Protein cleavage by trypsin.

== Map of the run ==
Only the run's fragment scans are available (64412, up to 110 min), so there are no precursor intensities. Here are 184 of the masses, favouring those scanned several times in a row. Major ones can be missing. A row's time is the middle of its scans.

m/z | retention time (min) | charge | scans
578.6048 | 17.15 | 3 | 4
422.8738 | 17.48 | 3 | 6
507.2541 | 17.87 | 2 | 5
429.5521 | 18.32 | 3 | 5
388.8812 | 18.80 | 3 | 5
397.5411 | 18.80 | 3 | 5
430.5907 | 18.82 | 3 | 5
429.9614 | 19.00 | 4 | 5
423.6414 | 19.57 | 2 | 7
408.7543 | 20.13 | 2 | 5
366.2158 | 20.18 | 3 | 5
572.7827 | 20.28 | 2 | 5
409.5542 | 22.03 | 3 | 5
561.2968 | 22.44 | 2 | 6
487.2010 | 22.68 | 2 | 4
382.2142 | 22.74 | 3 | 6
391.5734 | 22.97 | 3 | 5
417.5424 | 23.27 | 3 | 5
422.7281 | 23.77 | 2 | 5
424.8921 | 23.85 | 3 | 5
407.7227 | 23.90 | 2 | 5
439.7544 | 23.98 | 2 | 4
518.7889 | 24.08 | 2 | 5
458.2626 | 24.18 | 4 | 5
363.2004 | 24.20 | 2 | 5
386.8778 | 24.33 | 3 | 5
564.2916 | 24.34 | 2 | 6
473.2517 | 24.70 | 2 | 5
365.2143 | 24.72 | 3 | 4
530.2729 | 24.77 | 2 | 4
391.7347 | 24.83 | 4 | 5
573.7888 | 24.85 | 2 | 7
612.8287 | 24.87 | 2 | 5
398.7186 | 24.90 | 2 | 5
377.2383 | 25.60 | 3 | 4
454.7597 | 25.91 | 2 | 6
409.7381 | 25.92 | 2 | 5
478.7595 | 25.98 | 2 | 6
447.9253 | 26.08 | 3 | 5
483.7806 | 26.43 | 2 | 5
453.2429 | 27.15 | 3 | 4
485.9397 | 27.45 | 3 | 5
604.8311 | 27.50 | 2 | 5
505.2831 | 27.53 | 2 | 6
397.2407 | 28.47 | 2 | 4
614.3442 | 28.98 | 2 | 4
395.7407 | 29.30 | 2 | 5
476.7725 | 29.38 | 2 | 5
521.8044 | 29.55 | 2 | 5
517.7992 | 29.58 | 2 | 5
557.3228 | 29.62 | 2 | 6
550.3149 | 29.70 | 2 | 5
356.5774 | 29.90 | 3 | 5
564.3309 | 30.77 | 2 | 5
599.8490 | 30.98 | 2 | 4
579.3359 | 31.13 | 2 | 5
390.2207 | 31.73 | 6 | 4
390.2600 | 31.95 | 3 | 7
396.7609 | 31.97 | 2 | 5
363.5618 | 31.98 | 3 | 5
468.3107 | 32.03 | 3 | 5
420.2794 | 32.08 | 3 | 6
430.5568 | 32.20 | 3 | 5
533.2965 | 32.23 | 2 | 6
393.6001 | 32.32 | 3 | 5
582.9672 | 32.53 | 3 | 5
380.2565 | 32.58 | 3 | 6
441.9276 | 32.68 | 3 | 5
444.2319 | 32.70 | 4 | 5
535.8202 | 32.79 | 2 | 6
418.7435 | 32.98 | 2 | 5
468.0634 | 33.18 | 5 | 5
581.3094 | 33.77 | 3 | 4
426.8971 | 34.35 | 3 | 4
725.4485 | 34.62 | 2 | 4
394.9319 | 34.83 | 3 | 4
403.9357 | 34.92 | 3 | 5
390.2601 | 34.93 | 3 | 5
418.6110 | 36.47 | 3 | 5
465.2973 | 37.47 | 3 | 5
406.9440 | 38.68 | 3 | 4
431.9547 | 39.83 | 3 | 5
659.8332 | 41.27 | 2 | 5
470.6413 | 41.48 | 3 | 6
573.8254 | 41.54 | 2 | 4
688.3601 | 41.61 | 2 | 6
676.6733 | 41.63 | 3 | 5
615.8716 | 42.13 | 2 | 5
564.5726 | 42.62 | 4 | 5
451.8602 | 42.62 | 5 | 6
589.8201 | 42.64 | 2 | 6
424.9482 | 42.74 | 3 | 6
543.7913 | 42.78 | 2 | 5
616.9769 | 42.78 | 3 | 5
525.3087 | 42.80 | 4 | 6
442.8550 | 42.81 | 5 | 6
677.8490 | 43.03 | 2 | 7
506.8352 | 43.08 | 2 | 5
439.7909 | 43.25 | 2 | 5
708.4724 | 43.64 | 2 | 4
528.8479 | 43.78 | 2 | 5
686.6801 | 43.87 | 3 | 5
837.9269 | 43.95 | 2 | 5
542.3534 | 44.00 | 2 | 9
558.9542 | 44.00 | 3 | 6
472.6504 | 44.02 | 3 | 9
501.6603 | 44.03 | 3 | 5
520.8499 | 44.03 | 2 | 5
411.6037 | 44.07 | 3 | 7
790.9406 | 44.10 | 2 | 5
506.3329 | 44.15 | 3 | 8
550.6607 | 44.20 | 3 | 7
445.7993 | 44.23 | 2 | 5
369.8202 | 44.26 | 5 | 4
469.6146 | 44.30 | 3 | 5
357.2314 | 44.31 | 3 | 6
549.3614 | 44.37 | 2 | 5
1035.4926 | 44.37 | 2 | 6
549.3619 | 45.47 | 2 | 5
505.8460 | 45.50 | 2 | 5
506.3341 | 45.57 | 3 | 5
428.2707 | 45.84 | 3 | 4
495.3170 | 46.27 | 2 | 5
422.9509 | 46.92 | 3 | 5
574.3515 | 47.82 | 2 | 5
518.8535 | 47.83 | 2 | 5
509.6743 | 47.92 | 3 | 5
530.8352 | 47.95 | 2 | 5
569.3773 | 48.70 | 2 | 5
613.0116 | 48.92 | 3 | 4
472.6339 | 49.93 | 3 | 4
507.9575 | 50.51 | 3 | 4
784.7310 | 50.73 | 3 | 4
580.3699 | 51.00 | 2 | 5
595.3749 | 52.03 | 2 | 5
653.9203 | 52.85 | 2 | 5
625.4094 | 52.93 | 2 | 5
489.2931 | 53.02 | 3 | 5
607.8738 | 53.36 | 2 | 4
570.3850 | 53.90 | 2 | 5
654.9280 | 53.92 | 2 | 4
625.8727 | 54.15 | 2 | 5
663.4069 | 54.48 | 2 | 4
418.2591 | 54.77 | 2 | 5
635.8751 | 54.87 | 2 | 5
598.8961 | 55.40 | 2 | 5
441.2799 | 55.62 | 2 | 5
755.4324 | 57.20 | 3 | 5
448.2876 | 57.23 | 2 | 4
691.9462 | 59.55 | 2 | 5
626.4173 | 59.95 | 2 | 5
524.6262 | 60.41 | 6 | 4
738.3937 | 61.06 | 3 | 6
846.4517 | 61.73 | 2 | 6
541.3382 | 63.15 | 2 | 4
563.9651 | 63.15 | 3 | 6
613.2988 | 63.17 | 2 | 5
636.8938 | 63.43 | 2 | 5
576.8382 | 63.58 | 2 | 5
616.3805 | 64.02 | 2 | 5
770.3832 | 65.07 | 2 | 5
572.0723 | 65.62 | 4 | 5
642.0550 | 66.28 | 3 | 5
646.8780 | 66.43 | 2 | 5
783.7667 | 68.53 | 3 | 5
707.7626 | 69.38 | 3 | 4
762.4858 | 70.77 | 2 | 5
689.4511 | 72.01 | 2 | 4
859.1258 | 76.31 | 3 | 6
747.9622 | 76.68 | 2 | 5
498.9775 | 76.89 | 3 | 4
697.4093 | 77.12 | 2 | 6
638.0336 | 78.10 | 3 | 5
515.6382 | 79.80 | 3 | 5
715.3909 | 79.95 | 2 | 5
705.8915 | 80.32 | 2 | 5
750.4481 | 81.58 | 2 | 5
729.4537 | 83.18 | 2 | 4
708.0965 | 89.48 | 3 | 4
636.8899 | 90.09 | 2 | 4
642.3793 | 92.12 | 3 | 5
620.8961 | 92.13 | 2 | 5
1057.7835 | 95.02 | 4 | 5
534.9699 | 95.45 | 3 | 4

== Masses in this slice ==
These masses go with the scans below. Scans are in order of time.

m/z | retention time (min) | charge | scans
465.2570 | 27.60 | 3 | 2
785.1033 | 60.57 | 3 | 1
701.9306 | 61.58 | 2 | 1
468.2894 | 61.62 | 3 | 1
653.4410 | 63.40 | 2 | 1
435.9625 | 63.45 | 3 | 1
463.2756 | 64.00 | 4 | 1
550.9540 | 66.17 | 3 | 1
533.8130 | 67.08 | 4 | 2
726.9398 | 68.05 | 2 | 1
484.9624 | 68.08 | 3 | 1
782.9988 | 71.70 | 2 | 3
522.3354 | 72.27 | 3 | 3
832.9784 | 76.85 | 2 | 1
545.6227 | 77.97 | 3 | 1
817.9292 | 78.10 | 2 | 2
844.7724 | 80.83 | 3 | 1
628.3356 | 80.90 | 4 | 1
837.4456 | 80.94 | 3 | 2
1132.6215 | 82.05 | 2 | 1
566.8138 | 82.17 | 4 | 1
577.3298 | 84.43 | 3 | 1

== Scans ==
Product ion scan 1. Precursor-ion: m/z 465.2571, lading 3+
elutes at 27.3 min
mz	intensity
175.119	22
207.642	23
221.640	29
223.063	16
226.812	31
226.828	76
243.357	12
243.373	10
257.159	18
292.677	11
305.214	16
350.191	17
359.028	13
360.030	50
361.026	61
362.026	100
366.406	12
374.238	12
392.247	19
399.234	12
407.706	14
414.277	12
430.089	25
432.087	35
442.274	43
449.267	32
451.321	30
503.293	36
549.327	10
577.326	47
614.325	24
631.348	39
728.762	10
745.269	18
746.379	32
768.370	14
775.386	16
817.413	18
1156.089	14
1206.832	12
Top candidate: [+304.2071]-HAADDEK[+304.2071] 80%
Matched peaks:
| m/z | ion |
|---|---|
| 221.640 | b1²⁺ |
| 257.159 | b2²⁺ |
| 292.677 | b3²⁺ |
| 305.214 | whole tag |
| 350.191 | b4²⁺ |
| 407.706 | b5²⁺ |
| 414.277 | a1 |
| 442.274 | b1 |
| 451.321 | y1 |
Further peaks fit a co-eluting peptide: [+304.2071]-SGQADQSQIR (3+, m/z 465.25): y1 175.119, b2 449.267, y4 503.293, b3 577.326, y5 631.348, y6 746.379, y7 817.413

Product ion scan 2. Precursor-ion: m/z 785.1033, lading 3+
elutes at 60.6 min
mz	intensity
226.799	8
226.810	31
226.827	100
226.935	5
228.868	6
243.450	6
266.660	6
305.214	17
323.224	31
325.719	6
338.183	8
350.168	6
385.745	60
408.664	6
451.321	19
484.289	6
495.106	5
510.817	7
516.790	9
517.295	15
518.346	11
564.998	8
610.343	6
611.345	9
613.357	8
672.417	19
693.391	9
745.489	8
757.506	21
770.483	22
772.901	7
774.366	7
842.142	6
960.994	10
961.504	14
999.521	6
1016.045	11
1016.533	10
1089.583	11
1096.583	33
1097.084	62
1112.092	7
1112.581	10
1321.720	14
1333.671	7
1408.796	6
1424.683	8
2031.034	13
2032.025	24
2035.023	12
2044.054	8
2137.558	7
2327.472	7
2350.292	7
Top candidate: no peptide assigned

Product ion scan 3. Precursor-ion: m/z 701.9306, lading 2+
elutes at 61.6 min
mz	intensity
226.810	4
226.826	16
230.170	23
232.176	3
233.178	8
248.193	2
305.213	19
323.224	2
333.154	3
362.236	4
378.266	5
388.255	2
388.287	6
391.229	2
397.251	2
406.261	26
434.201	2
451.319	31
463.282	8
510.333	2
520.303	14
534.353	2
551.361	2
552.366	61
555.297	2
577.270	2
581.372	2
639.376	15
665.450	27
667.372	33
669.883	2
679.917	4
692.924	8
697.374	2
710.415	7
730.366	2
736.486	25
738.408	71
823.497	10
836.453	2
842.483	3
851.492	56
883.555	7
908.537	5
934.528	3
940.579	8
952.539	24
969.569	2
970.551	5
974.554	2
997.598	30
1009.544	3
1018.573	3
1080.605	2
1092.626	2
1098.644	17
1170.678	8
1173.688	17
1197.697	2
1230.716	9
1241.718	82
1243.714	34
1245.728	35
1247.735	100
Top candidate: [+304.2071]-TGGFAITK[+304.2071] 99%
Matched peaks:
| m/z | ion |
|---|---|
| 305.213 | whole tag |
| 333.154 | internal-GGFA |
| 378.266 | a1 |
| 406.261 | b1 |
| 451.319 | y1 |
| 463.282 | b2 |
| 520.303 | b3 |
| 534.353 | y2-H2O |
| 552.366 | y2 |
| 639.376 | a4 |
| 665.450 | y3 |
| 667.372 | b4 |
| 692.924 | parent-H2O²⁺ |
| 710.415 | a5 |
| 736.486 | y4 |
| 738.408 | b5 |
| 823.497 | a6 |
| 851.492 | b6 |
| 883.555 | y5 |
| 934.528 | b7-H2O |
| 940.579 | y6 |
| 952.539 | b7 |
| 997.598 | y7 |

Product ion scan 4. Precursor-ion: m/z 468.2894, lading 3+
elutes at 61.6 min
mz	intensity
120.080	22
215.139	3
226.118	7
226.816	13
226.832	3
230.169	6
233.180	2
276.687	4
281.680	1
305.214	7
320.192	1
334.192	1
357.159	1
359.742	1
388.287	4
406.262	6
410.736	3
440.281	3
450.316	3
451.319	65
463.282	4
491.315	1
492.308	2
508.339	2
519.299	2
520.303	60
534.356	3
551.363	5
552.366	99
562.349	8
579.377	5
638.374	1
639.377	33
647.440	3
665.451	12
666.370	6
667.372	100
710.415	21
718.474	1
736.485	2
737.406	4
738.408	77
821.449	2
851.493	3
Same neutral mass as scan 3, at another charge and at about the same time. Recurring here: scan 3's b3, b4, b5, b6, y1, y2, y3 and y4.
Top candidate: [+304.2071]-TGGFAITK[+304.2071] 99%
Matched peaks:
| m/z | ion |
|---|---|
| 120.080 | imm(F) |
| 215.139 | internal-IT |
| 276.687 | y2²⁺ |
| 305.214 | whole tag |
| 359.742 | y4-H2O²⁺ |
| 406.262 | b1 |
| 451.319 | y1 |
| 463.282 | b2 |
| 492.308 | a3 |
| 520.303 | b3 |
| 534.356 | y2-H2O |
| 552.366 | y2 |
| 639.377 | a4 |
| 647.440 | y3-H2O |
| 665.451 | y3 |
| 667.372 | b4 |
| 710.415 | a5 |
| 718.474 | y4-H2O |
| 736.485 | y4 |
| 738.408 | b5 |
| 851.493 | b6 |

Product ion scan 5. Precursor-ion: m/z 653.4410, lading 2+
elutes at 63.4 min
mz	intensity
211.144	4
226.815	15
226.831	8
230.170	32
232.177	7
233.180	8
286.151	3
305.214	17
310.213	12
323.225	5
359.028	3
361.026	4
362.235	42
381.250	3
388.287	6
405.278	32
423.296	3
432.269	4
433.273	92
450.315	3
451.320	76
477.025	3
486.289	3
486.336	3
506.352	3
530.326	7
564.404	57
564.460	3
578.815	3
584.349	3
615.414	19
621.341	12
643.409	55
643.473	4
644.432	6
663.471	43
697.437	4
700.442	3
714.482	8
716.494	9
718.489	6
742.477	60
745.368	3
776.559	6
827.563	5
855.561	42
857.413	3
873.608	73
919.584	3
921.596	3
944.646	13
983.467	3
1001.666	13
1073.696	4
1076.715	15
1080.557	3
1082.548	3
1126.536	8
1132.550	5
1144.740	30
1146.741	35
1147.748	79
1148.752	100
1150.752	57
Top candidate: [+304.2071]-GAPIVIK[+304.2071] 99%
Matched peaks:
| m/z | ion |
|---|---|
| 211.144 | internal-PI |
| 305.214 | whole tag |
| 310.213 | internal-PIV |
| 362.235 | b1 |
| 381.250 | internal-APIV |
| 405.278 | a2 |
| 423.296 | internal-PIVI |
| 433.273 | b2 |
| 451.320 | y1 |
| 530.326 | b3 |
| 564.404 | y2 |
| 615.414 | a4 |
| 643.409 | b4 |
| 644.432 | parent-H2O²⁺ |
| 663.471 | y3 |
| 714.482 | a5 |
| 742.477 | b5 |
| 776.559 | y4 |
| 827.563 | a6 |
| 855.561 | b6 |
| 873.608 | y5 |
| 944.646 | y6 |

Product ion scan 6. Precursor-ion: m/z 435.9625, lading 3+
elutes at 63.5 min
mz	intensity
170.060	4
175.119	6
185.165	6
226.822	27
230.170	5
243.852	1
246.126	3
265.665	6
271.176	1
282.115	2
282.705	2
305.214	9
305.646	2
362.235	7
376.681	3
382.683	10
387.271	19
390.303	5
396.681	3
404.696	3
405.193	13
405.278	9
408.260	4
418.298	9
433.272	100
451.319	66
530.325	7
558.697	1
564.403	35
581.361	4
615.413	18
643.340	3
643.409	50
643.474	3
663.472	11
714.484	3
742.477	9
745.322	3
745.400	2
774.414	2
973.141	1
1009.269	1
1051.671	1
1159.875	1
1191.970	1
Same neutral mass as scan 5, in a different charge state and at about the same time. Shared peaks include that scan's b1, b2, b3, b4, b5, y1, y2 and y3.
Top candidate: [+304.2071]-GAPIVIK[+304.2071] 99%
Matched peaks:
| m/z | ion |
|---|---|
| 282.705 | y2²⁺ |
| 305.214 | whole tag |
| 362.235 | b1 |
| 405.278 | a2 |
| 433.272 | b2 |
| 451.319 | y1 |
| 530.325 | b3 |
| 564.403 | y2 |
| 615.413 | a4 |
| 643.409 | b4 |
| 663.472 | y3 |
| 714.484 | a5 |
| 742.477 | b5 |

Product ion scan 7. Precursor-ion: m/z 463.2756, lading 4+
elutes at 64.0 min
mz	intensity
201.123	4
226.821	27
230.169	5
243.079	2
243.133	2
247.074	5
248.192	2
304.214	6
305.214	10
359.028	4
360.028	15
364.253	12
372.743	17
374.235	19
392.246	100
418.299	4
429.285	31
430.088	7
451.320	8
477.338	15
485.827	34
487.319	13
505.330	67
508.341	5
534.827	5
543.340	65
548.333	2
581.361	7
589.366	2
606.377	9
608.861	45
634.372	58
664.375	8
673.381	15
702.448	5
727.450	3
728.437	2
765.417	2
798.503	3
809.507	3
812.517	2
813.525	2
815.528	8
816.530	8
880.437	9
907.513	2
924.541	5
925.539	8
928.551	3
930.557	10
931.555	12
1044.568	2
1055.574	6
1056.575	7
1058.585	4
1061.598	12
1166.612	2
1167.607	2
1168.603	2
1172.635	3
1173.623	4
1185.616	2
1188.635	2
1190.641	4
Top candidate: [+304.2071]-SLEMDILHK[+304.2071]R 99%
Matched peaks:
| m/z | ion |
|---|---|
| 243.133 | internal-LE |
| 247.074 | internal-MD |
| 304.214 | y2²⁺ |
| 305.214 | whole tag |
| 364.253 | a1 |
| 372.743 | y3²⁺ |
| 392.246 | b1 |
| 429.285 | y4²⁺ |
| 477.338 | a2 |
| 485.827 | y5²⁺ |
| 487.319 | b2-H2O |
| 505.330 | b2 |
| 534.827 | y6-NH3²⁺ |
| 543.340 | y6²⁺ |
| 606.377 | a3 |
| 608.861 | y7²⁺ |
| 634.372 | b3 |
| 664.375 | y8-H2O²⁺ |
| 673.381 | y8²⁺ |
| 727.450 | y3-NH3 |
| 765.417 | b4 |
| 880.437 | b5 |
| 925.539 | parent²⁺ |

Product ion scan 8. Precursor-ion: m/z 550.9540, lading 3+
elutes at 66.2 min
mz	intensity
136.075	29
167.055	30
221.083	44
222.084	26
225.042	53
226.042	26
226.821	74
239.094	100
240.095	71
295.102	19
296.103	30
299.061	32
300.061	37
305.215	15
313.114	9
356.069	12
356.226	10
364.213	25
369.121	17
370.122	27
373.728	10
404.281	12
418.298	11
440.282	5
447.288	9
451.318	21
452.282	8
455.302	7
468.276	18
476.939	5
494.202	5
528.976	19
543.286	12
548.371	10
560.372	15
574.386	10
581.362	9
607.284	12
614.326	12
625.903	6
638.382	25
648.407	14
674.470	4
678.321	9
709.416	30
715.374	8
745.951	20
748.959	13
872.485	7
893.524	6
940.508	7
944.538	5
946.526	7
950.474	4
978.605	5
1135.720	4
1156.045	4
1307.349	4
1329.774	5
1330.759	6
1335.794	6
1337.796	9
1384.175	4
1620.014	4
Top candidate: [+304.2071]-YIGAYTALM[+15.9949]DGR 99%
Matched peaks:
| m/z | ion |
|---|---|
| 136.075 | imm(Y) |
| 239.094 | y4-NH3²⁺ |
| 305.215 | whole tag |
| 440.282 | a1 |
| 468.276 | b1 |
| 494.202 | y4 |
| 543.286 | y5-CH4SO |
| 581.362 | b2 |
| 607.284 | y5 |
| 614.326 | y6-CH4SO |
| 638.382 | b3 |
| 678.321 | y6 |
| 709.416 | b4 |
| 715.374 | y7-CH4SO |
| 872.485 | b5 |

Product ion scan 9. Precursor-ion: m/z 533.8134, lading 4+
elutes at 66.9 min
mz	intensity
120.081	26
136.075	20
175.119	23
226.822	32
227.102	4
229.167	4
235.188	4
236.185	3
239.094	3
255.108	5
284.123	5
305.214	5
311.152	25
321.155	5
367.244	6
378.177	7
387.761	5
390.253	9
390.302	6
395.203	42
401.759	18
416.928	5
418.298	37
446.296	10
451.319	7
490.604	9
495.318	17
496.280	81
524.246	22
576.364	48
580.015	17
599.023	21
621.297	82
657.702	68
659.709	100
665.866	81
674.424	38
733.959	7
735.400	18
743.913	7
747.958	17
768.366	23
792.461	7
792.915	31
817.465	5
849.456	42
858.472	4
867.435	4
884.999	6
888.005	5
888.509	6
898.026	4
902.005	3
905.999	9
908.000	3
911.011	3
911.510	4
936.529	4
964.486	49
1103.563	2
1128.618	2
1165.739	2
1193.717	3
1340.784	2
Top candidate: [+304.2071]-LIDRPIRPVFPEGYR 99%
Matched peaks:
| m/z | ion |
|---|---|
| 120.081 | imm(F) |
| 136.075 | imm(Y) |
| 175.119 | y1 |
| 227.102 | internal-PE |
| 284.123 | internal-PEG |
| 305.214 | whole tag |
| 311.152 | y5²⁺ |
| 321.155 | y2-NH3 |
| 367.244 | internal-RPI |
| 378.177 | y3-NH3 |
| 390.253 | b7³⁺ |
| 390.302 | a1 |
| 395.203 | y3 |
| 401.759 | b4²⁺ |
| 418.298 | b1 |
| 496.280 | y12³⁺ |
| 524.246 | y4 |
| 576.364 | b7-NH3²⁺ |
| 580.015 | b12³⁺ |
| 599.023 | b13³⁺ |
| 621.297 | y5 |
| 665.866 | y11²⁺ |
| 674.424 | b9-NH3²⁺ |
| 735.400 | y12-NH3²⁺ |
| 743.913 | y12²⁺ |
| 747.958 | b10-NH3²⁺ |
| 768.366 | y6 |
| 792.915 | y13-NH3²⁺ |
| 849.456 | y14-NH3²⁺ |
| 867.435 | y7 |
| 898.026 | b13²⁺ |
| 964.486 | y8 |
| 1103.563 | y9-NH3 |

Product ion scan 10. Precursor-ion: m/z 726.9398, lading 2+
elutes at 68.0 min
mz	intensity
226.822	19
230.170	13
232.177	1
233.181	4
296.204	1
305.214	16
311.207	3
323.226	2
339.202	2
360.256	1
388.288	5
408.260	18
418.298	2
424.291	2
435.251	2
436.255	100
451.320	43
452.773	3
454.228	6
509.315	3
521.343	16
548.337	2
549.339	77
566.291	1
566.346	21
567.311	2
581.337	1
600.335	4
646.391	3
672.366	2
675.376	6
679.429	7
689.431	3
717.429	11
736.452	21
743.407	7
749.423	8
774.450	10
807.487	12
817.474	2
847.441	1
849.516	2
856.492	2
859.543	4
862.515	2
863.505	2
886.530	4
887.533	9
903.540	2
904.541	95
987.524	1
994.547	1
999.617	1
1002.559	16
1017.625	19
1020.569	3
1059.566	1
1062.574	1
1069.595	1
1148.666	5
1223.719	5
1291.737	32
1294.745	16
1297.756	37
Top candidate: [+304.2071]-MLPAGIDK[+304.2071] 99%
Matched peaks:
| m/z | ion |
|---|---|
| 305.214 | whole tag |
| 339.202 | internal-LPAG |
| 408.260 | a1 |
| 436.255 | b1 |
| 451.320 | y1 |
| 452.773 | y6²⁺ |
| 454.228 | internal-PAGID |
| 509.315 | y7²⁺ |
| 521.343 | a2 |
| 548.337 | y2-H2O |
| 549.339 | b2 |
| 566.346 | y2 |
| 646.391 | b3 |
| 679.429 | y3 |
| 689.431 | a4 |
| 717.429 | b4 |
| 736.452 | y4 |
| 774.450 | b5 |
| 807.487 | y5 |
| 859.543 | a6 |
| 886.530 | y6-H2O |
| 887.533 | b6 |
| 904.541 | y6 |
| 999.617 | y7-H2O |
| 1002.559 | b7 |
| 1017.625 | y7 |

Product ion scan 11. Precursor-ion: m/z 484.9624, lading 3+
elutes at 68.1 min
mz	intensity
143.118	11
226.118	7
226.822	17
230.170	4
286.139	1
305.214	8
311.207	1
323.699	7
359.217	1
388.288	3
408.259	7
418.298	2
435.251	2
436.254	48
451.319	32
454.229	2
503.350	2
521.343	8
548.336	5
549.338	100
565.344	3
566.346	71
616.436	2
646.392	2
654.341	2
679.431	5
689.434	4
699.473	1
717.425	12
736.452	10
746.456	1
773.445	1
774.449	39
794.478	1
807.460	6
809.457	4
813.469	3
Same neutral mass as scan 10, at another charge and at about the same time. Shared peaks include that scan's b2, b3, b4, b5, y1, y2, y3 and y4.
Top candidate: [+304.2071]-MLPAGIDK[+304.2071] 99%
Matched peaks:
| m/z | ion |
|---|---|
| 226.118 | internal-PAG |
| 286.139 | internal-GID |
| 305.214 | whole tag |
| 408.259 | a1 |
| 436.254 | b1 |
| 451.319 | y1 |
| 454.229 | internal-PAGID |
| 521.343 | a2 |
| 548.336 | y2-H2O |
| 549.338 | b2 |
| 566.346 | y2 |
| 646.392 | b3 |
| 679.431 | y3 |
| 689.434 | a4 |
| 717.425 | b4 |
| 736.452 | y4 |
| 746.456 | a5 |
| 774.449 | b5 |

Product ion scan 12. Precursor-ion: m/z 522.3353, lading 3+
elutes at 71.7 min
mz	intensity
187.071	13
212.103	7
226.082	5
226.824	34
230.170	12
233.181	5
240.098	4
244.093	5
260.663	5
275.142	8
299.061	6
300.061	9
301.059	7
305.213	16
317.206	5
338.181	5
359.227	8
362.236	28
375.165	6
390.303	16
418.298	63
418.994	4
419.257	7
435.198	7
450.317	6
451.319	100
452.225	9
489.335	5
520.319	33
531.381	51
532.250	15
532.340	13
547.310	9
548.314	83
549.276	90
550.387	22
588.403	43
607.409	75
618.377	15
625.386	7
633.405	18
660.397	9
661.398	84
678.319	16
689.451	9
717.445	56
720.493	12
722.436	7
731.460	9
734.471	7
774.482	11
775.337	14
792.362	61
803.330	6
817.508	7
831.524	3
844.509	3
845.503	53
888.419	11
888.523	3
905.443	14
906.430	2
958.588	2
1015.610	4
Top candidate: [+304.2071]-IIGEQLGVK[+304.2071] 99%
Matched peaks:
| m/z | ion |
|---|---|
| 305.213 | whole tag |
| 390.303 | a1 |
| 418.298 | b1 |
| 451.319 | y1 |
| 531.381 | b2 |
| 550.387 | y2 |
| 588.403 | b3 |
| 607.409 | y3 |
| 689.451 | a4 |
| 717.445 | b4 |
| 720.493 | y4 |
| 817.508 | a5 |
| 831.524 | y5-NH3 |
| 845.503 | b5 |
| 958.588 | b6 |
| 1015.610 | b7 |
Further peaks fit a co-eluting peptide: [+304.2071]-GWLLNEPNYR (3+, m/z 522.62): y2 338.181, y3 452.225, b2 548.314, y4 549.276, b3 661.398, y5 678.319, b4 774.482, y6 792.362, b5 888.523, y7 905.443

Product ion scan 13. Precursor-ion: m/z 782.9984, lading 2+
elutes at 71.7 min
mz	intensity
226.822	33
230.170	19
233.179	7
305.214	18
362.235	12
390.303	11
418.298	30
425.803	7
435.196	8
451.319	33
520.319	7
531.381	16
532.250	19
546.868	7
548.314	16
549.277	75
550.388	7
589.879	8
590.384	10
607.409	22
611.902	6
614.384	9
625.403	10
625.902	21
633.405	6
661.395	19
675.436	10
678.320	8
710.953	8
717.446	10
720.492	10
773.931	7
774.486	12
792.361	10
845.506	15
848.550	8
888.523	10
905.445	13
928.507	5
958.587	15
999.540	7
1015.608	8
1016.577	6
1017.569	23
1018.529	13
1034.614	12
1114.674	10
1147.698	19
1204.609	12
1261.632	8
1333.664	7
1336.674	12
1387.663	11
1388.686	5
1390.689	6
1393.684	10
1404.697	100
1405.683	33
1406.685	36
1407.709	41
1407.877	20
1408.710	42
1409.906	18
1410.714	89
The same neutral mass as scan 12, in a different charge state and at about the same time. The peaks in common include that scan's b4, b5, b6, b7, y1, y2, y3 and y4.
Top candidate: [+304.2071]-IIGEQLGVK[+304.2071] 99%
Matched peaks:
| m/z | ion |
|---|---|
| 305.214 | whole tag |
| 390.303 | a1 |
| 418.298 | b1 |
| 451.319 | y1 |
| 531.381 | b2 |
| 550.388 | y2 |
| 590.384 | y3-NH3 |
| 607.409 | y3 |
| 717.446 | b4 |
| 720.492 | y4 |
| 774.486 | parent-NH3²⁺ |
| 845.506 | b5 |
| 848.550 | y5 |
| 958.587 | b6 |
| 1015.608 | b7 |
| 1034.614 | y7 |
| 1114.674 | b8 |
| 1147.698 | y8 |
Further peaks fit a co-eluting peptide: [+304.2071]-GWLLNEPNYR (2+, m/z 783.43): b2 548.314, y4 549.277, b3 661.395, y5 678.320, y6 792.361, b5 888.523, y7 905.445, b6 1017.569, y8 1018.529, y9 1204.609

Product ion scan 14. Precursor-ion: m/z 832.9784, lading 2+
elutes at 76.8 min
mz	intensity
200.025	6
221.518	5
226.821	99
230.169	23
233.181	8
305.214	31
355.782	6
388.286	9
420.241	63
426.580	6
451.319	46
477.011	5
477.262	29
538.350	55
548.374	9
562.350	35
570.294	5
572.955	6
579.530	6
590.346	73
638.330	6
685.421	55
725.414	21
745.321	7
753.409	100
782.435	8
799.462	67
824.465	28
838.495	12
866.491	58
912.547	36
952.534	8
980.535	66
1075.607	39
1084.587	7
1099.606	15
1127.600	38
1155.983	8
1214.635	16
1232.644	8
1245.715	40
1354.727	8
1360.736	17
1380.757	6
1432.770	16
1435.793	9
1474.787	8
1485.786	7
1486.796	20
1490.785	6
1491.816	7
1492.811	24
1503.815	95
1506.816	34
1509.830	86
Top candidate: [+304.2071]-DGLYLNFSK[+304.2071] 99%
Matched peaks:
| m/z | ion |
|---|---|
| 305.214 | whole tag |
| 420.241 | b1 |
| 451.319 | y1 |
| 477.262 | b2 |
| 538.350 | y2 |
| 562.350 | a3 |
| 590.346 | b3 |
| 685.421 | y3 |
| 725.414 | a4 |
| 753.409 | b4 |
| 782.435 | y4-NH3 |
| 799.462 | y4 |
| 824.465 | parent-NH3²⁺ |
| 838.495 | a5 |
| 866.491 | b5 |
| 912.547 | y5 |
| 952.534 | a6 |
| 980.535 | b6 |
| 1075.607 | y6 |
| 1099.606 | a7 |
| 1127.600 | b7 |
| 1214.635 | b8 |
| 1245.715 | y8 |

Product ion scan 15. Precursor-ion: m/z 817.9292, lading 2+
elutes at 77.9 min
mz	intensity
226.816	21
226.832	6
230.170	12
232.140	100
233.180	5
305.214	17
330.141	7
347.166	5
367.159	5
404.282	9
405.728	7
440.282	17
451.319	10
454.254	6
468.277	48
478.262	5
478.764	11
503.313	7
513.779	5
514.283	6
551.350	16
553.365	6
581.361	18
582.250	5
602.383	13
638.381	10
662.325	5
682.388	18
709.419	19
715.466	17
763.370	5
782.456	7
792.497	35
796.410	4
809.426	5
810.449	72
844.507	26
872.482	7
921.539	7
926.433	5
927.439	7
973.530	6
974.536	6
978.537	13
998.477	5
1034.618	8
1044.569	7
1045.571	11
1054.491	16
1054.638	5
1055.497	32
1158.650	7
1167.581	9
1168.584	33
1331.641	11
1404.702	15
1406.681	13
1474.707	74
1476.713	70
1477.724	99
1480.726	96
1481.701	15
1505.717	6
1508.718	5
Compared with scan 8, this peptide measures about 16.00 Da lighter. Shared peaks include that scan's b1, b2, b3, b4 and b5. Shifted by that mass: that scan's y6 to 662.325.
Top candidate: [+304.2071]-YIGAYTALMDGR 99%
Matched peaks:
| m/z | ion |
|---|---|
| 232.140 | y2 |
| 305.214 | whole tag |
| 330.141 | y3-NH3 |
| 347.166 | y3 |
| 440.282 | a1 |
| 468.277 | b1 |
| 553.365 | a2 |
| 581.361 | b2 |
| 638.381 | b3 |
| 662.325 | y6 |
| 709.419 | b4 |
| 763.370 | y7 |
| 872.482 | b5 |
| 926.433 | y8 |
| 973.530 | b6 |
| 974.536 | b6 13C |
| 1044.569 | b7 |
| 1054.491 | y10 |
| 1167.581 | y11 |

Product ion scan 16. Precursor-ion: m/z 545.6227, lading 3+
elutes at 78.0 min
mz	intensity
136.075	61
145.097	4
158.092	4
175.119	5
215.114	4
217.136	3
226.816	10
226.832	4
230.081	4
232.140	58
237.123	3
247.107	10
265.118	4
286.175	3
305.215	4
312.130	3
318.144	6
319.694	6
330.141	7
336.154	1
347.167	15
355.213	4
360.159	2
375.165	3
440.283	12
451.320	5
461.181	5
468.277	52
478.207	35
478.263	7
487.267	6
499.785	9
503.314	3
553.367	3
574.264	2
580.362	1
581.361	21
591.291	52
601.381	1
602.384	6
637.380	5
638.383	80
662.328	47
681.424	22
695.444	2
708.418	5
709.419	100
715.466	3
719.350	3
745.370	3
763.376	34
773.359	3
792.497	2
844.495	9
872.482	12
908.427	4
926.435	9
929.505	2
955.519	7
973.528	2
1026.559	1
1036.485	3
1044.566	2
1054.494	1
The same neutral mass as scan 15, at another charge and at about the same time. Shared peaks include that scan's b6, b7, y2, y3, y6, y7, y8 and y10.
Top candidate: [+304.2071]-YIGAYTALMDGR 99%
Matched peaks:
| m/z | ion |
|---|---|
| 136.075 | imm(Y) |
| 158.092 | y1-NH3 |
| 175.119 | y1 |
| 215.114 | y2-NH3 |
| 232.140 | y2 |
| 237.123 | internal-YT-CO |
| 247.107 | internal-YT-H2O |
| 265.118 | internal-YT |
| 286.175 | internal-TAL |
| 305.215 | whole tag |
| 318.144 | internal-AYT-H2O |
| 330.141 | y3-NH3 |
| 336.154 | internal-AYT |
| 347.167 | y3 |
| 360.159 | internal-LMD |
| 440.283 | a1 |
| 461.181 | y4-NH3 |
| 468.277 | b1 |
| 478.207 | y4 |
| 553.367 | a2 |
| 574.264 | y5-NH3 |
| 581.361 | b2 |
| 591.291 | y5 |
| 638.383 | b3 |
| 662.328 | y6 |
| 681.424 | a4 |
| 709.419 | b4 |
| 745.370 | y7-H2O |
| 763.376 | y7 |
| 872.482 | b5 |
| 908.427 | y8-H2O |
| 926.435 | y8 |
| 955.519 | b6-H2O |
| 973.528 | b6 |
| 1026.559 | b7-H2O |
| 1036.485 | y10-H2O |
| 1044.566 | b7 |
| 1054.494 | y10 |

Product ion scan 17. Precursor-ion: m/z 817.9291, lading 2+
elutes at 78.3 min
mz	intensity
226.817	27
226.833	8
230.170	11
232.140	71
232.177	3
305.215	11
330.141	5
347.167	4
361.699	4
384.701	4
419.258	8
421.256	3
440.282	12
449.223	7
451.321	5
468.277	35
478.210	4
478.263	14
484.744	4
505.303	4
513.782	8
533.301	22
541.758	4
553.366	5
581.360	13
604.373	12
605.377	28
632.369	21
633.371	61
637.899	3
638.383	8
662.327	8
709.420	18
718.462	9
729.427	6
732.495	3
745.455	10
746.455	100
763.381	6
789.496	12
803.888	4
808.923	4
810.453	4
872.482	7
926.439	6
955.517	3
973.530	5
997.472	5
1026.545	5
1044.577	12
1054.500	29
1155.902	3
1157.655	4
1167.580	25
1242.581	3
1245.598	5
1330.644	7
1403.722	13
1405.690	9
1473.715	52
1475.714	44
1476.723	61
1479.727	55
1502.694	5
The same precursor as scan 15 and at about the same time. Shared peaks include scan 15's b7, y2, y3, y6, y7, y8, y10 and y11.
Top candidate: [+304.2071]-YIGAYTALMDGR 99%
Matched peaks:
| m/z | ion |
|---|---|
| 232.140 | y2 |
| 305.215 | whole tag |
| 330.141 | y3-NH3 |
| 347.167 | y3 |
| 440.282 | a1 |
| 468.277 | b1 |
| 478.210 | y4 |
| 553.366 | a2 |
| 581.360 | b2 |
| 638.383 | b3 |
| 662.327 | y6 |
| 709.420 | b4 |
| 763.381 | y7 |
| 808.923 | parent-H2O²⁺ |
| 872.482 | b5 |
| 926.439 | y8 |
| 955.517 | b6-H2O |
| 973.530 | b6 |
| 997.472 | y9 |
| 1044.577 | b7 |
| 1054.500 | y10 |
| 1157.655 | b8 |
| 1167.580 | y11 |
| 1403.722 | b10 |

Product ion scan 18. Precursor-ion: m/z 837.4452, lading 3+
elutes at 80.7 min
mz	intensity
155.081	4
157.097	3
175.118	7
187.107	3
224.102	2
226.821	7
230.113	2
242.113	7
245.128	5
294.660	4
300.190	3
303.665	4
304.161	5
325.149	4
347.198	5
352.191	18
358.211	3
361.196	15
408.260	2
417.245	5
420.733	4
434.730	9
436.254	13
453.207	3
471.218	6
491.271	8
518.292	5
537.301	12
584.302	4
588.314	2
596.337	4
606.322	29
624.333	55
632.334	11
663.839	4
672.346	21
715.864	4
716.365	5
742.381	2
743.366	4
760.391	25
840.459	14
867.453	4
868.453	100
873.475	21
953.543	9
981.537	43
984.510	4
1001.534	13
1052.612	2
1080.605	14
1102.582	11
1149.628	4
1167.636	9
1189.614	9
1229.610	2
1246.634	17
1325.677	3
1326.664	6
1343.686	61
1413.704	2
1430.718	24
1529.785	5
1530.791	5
Top candidate: [+304.2071]-MTSPFLVSPGSTQIQNTIER 99%
Matched peaks:
| m/z | ion |
|---|---|
| 155.081 | internal-PG |
| 175.118 | y1 |
| 187.107 | internal-VS |
| 224.102 | internal-SPG-H2O |
| 230.113 | internal-TQ |
| 242.113 | internal-SPG |
| 245.128 | internal-PF |
| 300.190 | internal-LVS |
| 304.161 | y2 |
| 358.211 | internal-PFL |
| 408.260 | a1 |
| 417.245 | y3 |
| 436.254 | b1 |
| 471.218 | internal-PGSTQ |
| 518.292 | y4 |
| 537.301 | b2 |
| 584.302 | internal-PGSTQI |
| 596.337 | a3 |
| 606.322 | b3-H2O |
| 624.333 | b3 |
| 632.334 | y5 |
| 663.839 | y12-NH3²⁺ |
| 672.346 | y12²⁺ |
| 715.864 | y13²⁺ |
| 716.365 | y13²⁺ 13C |
| 742.381 | y6-H2O |
| 743.366 | y6-NH3 |
| 760.391 | y6 |
| 840.459 | a5 |
| 868.453 | b5 |
| 873.475 | y7 |
| 953.543 | a6 |
| 981.537 | b6 |
| 984.510 | y8-NH3 |
| 1001.534 | y8 |
| 1052.612 | a7 |
| 1080.605 | b7 |
| 1102.582 | y9 |
| 1149.628 | b8-H2O |
| 1167.636 | b8 |
| 1189.614 | y10 |
| 1229.610 | y11-NH3 |
| 1246.634 | y11 |
| 1325.677 | y12-H2O |
| 1326.664 | y12-NH3 |
| 1343.686 | y12 |
| 1413.704 | y13-NH3 |
| 1430.718 | y13 |
| 1529.785 | y14 |
| 1530.791 | y14 13C |

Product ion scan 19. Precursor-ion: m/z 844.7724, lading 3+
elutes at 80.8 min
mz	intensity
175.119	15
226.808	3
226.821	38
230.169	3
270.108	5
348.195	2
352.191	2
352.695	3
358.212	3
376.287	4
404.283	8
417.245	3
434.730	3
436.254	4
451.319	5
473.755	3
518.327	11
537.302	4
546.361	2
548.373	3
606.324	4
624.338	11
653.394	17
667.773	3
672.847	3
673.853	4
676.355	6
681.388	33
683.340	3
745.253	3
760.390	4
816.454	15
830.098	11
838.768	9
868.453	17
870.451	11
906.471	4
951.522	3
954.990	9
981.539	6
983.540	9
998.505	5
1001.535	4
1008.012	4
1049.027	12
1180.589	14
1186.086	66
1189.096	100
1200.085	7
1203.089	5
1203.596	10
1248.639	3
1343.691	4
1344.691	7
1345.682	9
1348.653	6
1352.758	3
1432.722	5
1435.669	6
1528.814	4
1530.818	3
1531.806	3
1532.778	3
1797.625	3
Top candidate: unknown

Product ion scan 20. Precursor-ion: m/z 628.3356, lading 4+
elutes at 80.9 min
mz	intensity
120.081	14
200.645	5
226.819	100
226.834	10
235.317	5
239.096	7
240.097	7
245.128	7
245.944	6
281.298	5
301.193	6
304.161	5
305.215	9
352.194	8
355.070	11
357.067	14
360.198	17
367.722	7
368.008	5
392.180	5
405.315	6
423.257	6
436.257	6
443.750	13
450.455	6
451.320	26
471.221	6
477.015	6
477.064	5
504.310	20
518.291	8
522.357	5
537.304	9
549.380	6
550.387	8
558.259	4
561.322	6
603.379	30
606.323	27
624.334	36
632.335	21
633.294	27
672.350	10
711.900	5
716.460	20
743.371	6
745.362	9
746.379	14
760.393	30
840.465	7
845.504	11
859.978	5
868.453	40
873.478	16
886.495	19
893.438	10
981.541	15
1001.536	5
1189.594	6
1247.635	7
The same neutral mass as scan 18, in a different charge state and at about the same time. Recurring here: scan 18's b6, y2, y4, y5, y6, y7, y8 and y12²⁺.
Top candidate: [+304.2071]-MTSPFLVSPGSTQIQNTIER 99%
Matched peaks:
| m/z | ion |
|---|---|
| 120.081 | imm(F) |
| 304.161 | y2 |
| 305.215 | whole tag |
| 436.257 | b1 |
| 471.221 | internal-PGSTQ |
| 518.291 | y4 |
| 537.304 | b2 |
| 606.323 | b3-H2O |
| 624.334 | b3 |
| 632.335 | y5 |
| 672.350 | y12²⁺ |
| 743.371 | y6-NH3 |
| 760.393 | y6 |
| 840.465 | a5 |
| 868.453 | b5 |
| 873.478 | y7 |
| 981.541 | b6 |
| 1001.536 | y8 |

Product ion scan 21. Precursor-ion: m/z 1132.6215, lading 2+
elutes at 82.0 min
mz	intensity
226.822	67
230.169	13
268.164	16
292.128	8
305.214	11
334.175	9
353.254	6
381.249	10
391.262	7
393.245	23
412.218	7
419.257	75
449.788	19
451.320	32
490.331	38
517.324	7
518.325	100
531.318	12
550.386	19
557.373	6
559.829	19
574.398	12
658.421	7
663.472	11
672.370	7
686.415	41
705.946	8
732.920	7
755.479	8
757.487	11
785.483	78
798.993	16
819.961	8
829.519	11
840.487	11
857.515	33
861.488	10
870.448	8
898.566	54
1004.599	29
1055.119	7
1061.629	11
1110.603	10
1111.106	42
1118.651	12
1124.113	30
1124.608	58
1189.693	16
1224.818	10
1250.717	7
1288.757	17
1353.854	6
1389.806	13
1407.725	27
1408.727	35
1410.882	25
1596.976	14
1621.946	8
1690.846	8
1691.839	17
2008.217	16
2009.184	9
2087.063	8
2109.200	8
Top candidate: [+304.2071]-LRPGEPPTLEAATTFFGR 60%
Matched peaks:
| m/z | ion |
|---|---|
| 305.214 | whole tag |
| 557.373 | b2-NH3 |
| 574.398 | b2 |
| 829.519 | a5 |
| 840.487 | b5-NH3 |
| 857.515 | b5 |
| 870.448 | y8 |
| 1124.113 | parent-NH3²⁺ |
| 1124.608 | parent-NH3²⁺ 13C |
| 1407.725 | y13 |
| 1408.727 | y13 13C |
| 1690.846 | y16 |

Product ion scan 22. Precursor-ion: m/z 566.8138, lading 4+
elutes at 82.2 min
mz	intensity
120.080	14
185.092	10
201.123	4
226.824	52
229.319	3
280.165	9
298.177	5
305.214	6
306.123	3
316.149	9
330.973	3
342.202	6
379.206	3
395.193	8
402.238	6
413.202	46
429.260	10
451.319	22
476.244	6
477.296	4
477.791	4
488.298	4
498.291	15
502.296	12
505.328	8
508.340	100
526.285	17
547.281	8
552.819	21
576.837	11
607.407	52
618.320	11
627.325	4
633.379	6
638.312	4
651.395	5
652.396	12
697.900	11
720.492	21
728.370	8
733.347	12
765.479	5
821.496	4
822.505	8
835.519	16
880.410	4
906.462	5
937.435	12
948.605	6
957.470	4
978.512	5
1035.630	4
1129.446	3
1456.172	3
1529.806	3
Top candidate: [+304.2071]-LRPGEPPTLEAATTFFGR 90%
Matched peaks:
| m/z | ion |
|---|---|
| 120.080 | imm(F) |
| 305.214 | whole tag |
| 379.206 | y3 |
| 429.260 | b5²⁺ |
| 477.791 | b6²⁺ |
| 576.837 | b8²⁺ |
| 627.325 | y5 |
| 633.379 | b9²⁺ |
| 697.900 | b10²⁺ |
| 728.370 | y6 |

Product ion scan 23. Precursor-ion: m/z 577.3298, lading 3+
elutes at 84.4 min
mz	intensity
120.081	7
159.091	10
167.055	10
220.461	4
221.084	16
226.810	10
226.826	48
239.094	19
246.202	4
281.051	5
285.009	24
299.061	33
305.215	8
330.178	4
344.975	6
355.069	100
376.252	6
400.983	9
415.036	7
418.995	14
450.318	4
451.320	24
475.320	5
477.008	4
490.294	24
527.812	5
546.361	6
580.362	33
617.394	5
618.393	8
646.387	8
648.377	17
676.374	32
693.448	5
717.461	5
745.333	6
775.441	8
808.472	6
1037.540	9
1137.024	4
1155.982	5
Top candidate: [+304.2071]-ANWVFDIEK[+304.2071] 99%
Matched peaks:
| m/z | ion |
|---|---|
| 120.081 | imm(F) |
| 159.091 | imm(W) |
| 305.215 | whole tag |
| 376.252 | b1 |
| 451.320 | y1 |
| 490.294 | b2 |
| 527.812 | y6²⁺ |
| 580.362 | y2 |
| 648.377 | a3 |
| 676.374 | b3 |
| 693.448 | y3 |
| 775.441 | b4 |
| 808.472 | y4 |
| 1037.540 | b6 |

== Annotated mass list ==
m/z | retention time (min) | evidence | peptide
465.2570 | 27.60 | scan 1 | [+304.2071]-HAADDEK[+304.2071] (uncertain)
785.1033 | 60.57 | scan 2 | not assigned
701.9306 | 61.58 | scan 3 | [+304.2071]-TGGFAITK[+304.2071]
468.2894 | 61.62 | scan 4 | [+304.2071]-TGGFAITK[+304.2071]
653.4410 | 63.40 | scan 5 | [+304.2071]-GAPIVIK[+304.2071]
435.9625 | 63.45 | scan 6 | [+304.2071]-GAPIVIK[+304.2071]
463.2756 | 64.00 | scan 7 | [+304.2071]-SLEMDILHK[+304.2071]R
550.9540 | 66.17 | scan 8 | [+304.2071]-YIGAYTALM[+15.9949]DGR
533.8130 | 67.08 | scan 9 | [+304.2071]-LIDRPIRPVFPEGYR
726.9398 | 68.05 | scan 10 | [+304.2071]-MLPAGIDK[+304.2071]
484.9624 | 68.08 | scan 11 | [+304.2071]-MLPAGIDK[+304.2071]
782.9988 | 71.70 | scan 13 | [+304.2071]-IIGEQLGVK[+304.2071]
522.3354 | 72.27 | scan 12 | [+304.2071]-IIGEQLGVK[+304.2071]
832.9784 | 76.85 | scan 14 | [+304.2071]-DGLYLNFSK[+304.2071]
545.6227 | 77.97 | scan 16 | [+304.2071]-YIGAYTALMDGR
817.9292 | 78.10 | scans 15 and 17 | [+304.2071]-YIGAYTALMDGR
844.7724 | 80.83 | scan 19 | not assigned
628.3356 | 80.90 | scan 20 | [+304.2071]-MTSPFLVSPGSTQIQNTIER
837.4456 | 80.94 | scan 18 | [+304.2071]-MTSPFLVSPGSTQIQNTIER
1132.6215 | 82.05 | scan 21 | [+304.2071]-LRPGEPPTLEAATTFFGR (uncertain)
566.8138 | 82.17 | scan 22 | [+304.2071]-LRPGEPPTLEAATTFFGR
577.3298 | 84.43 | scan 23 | [+304.2071]-ANWVFDIEK[+304.2071]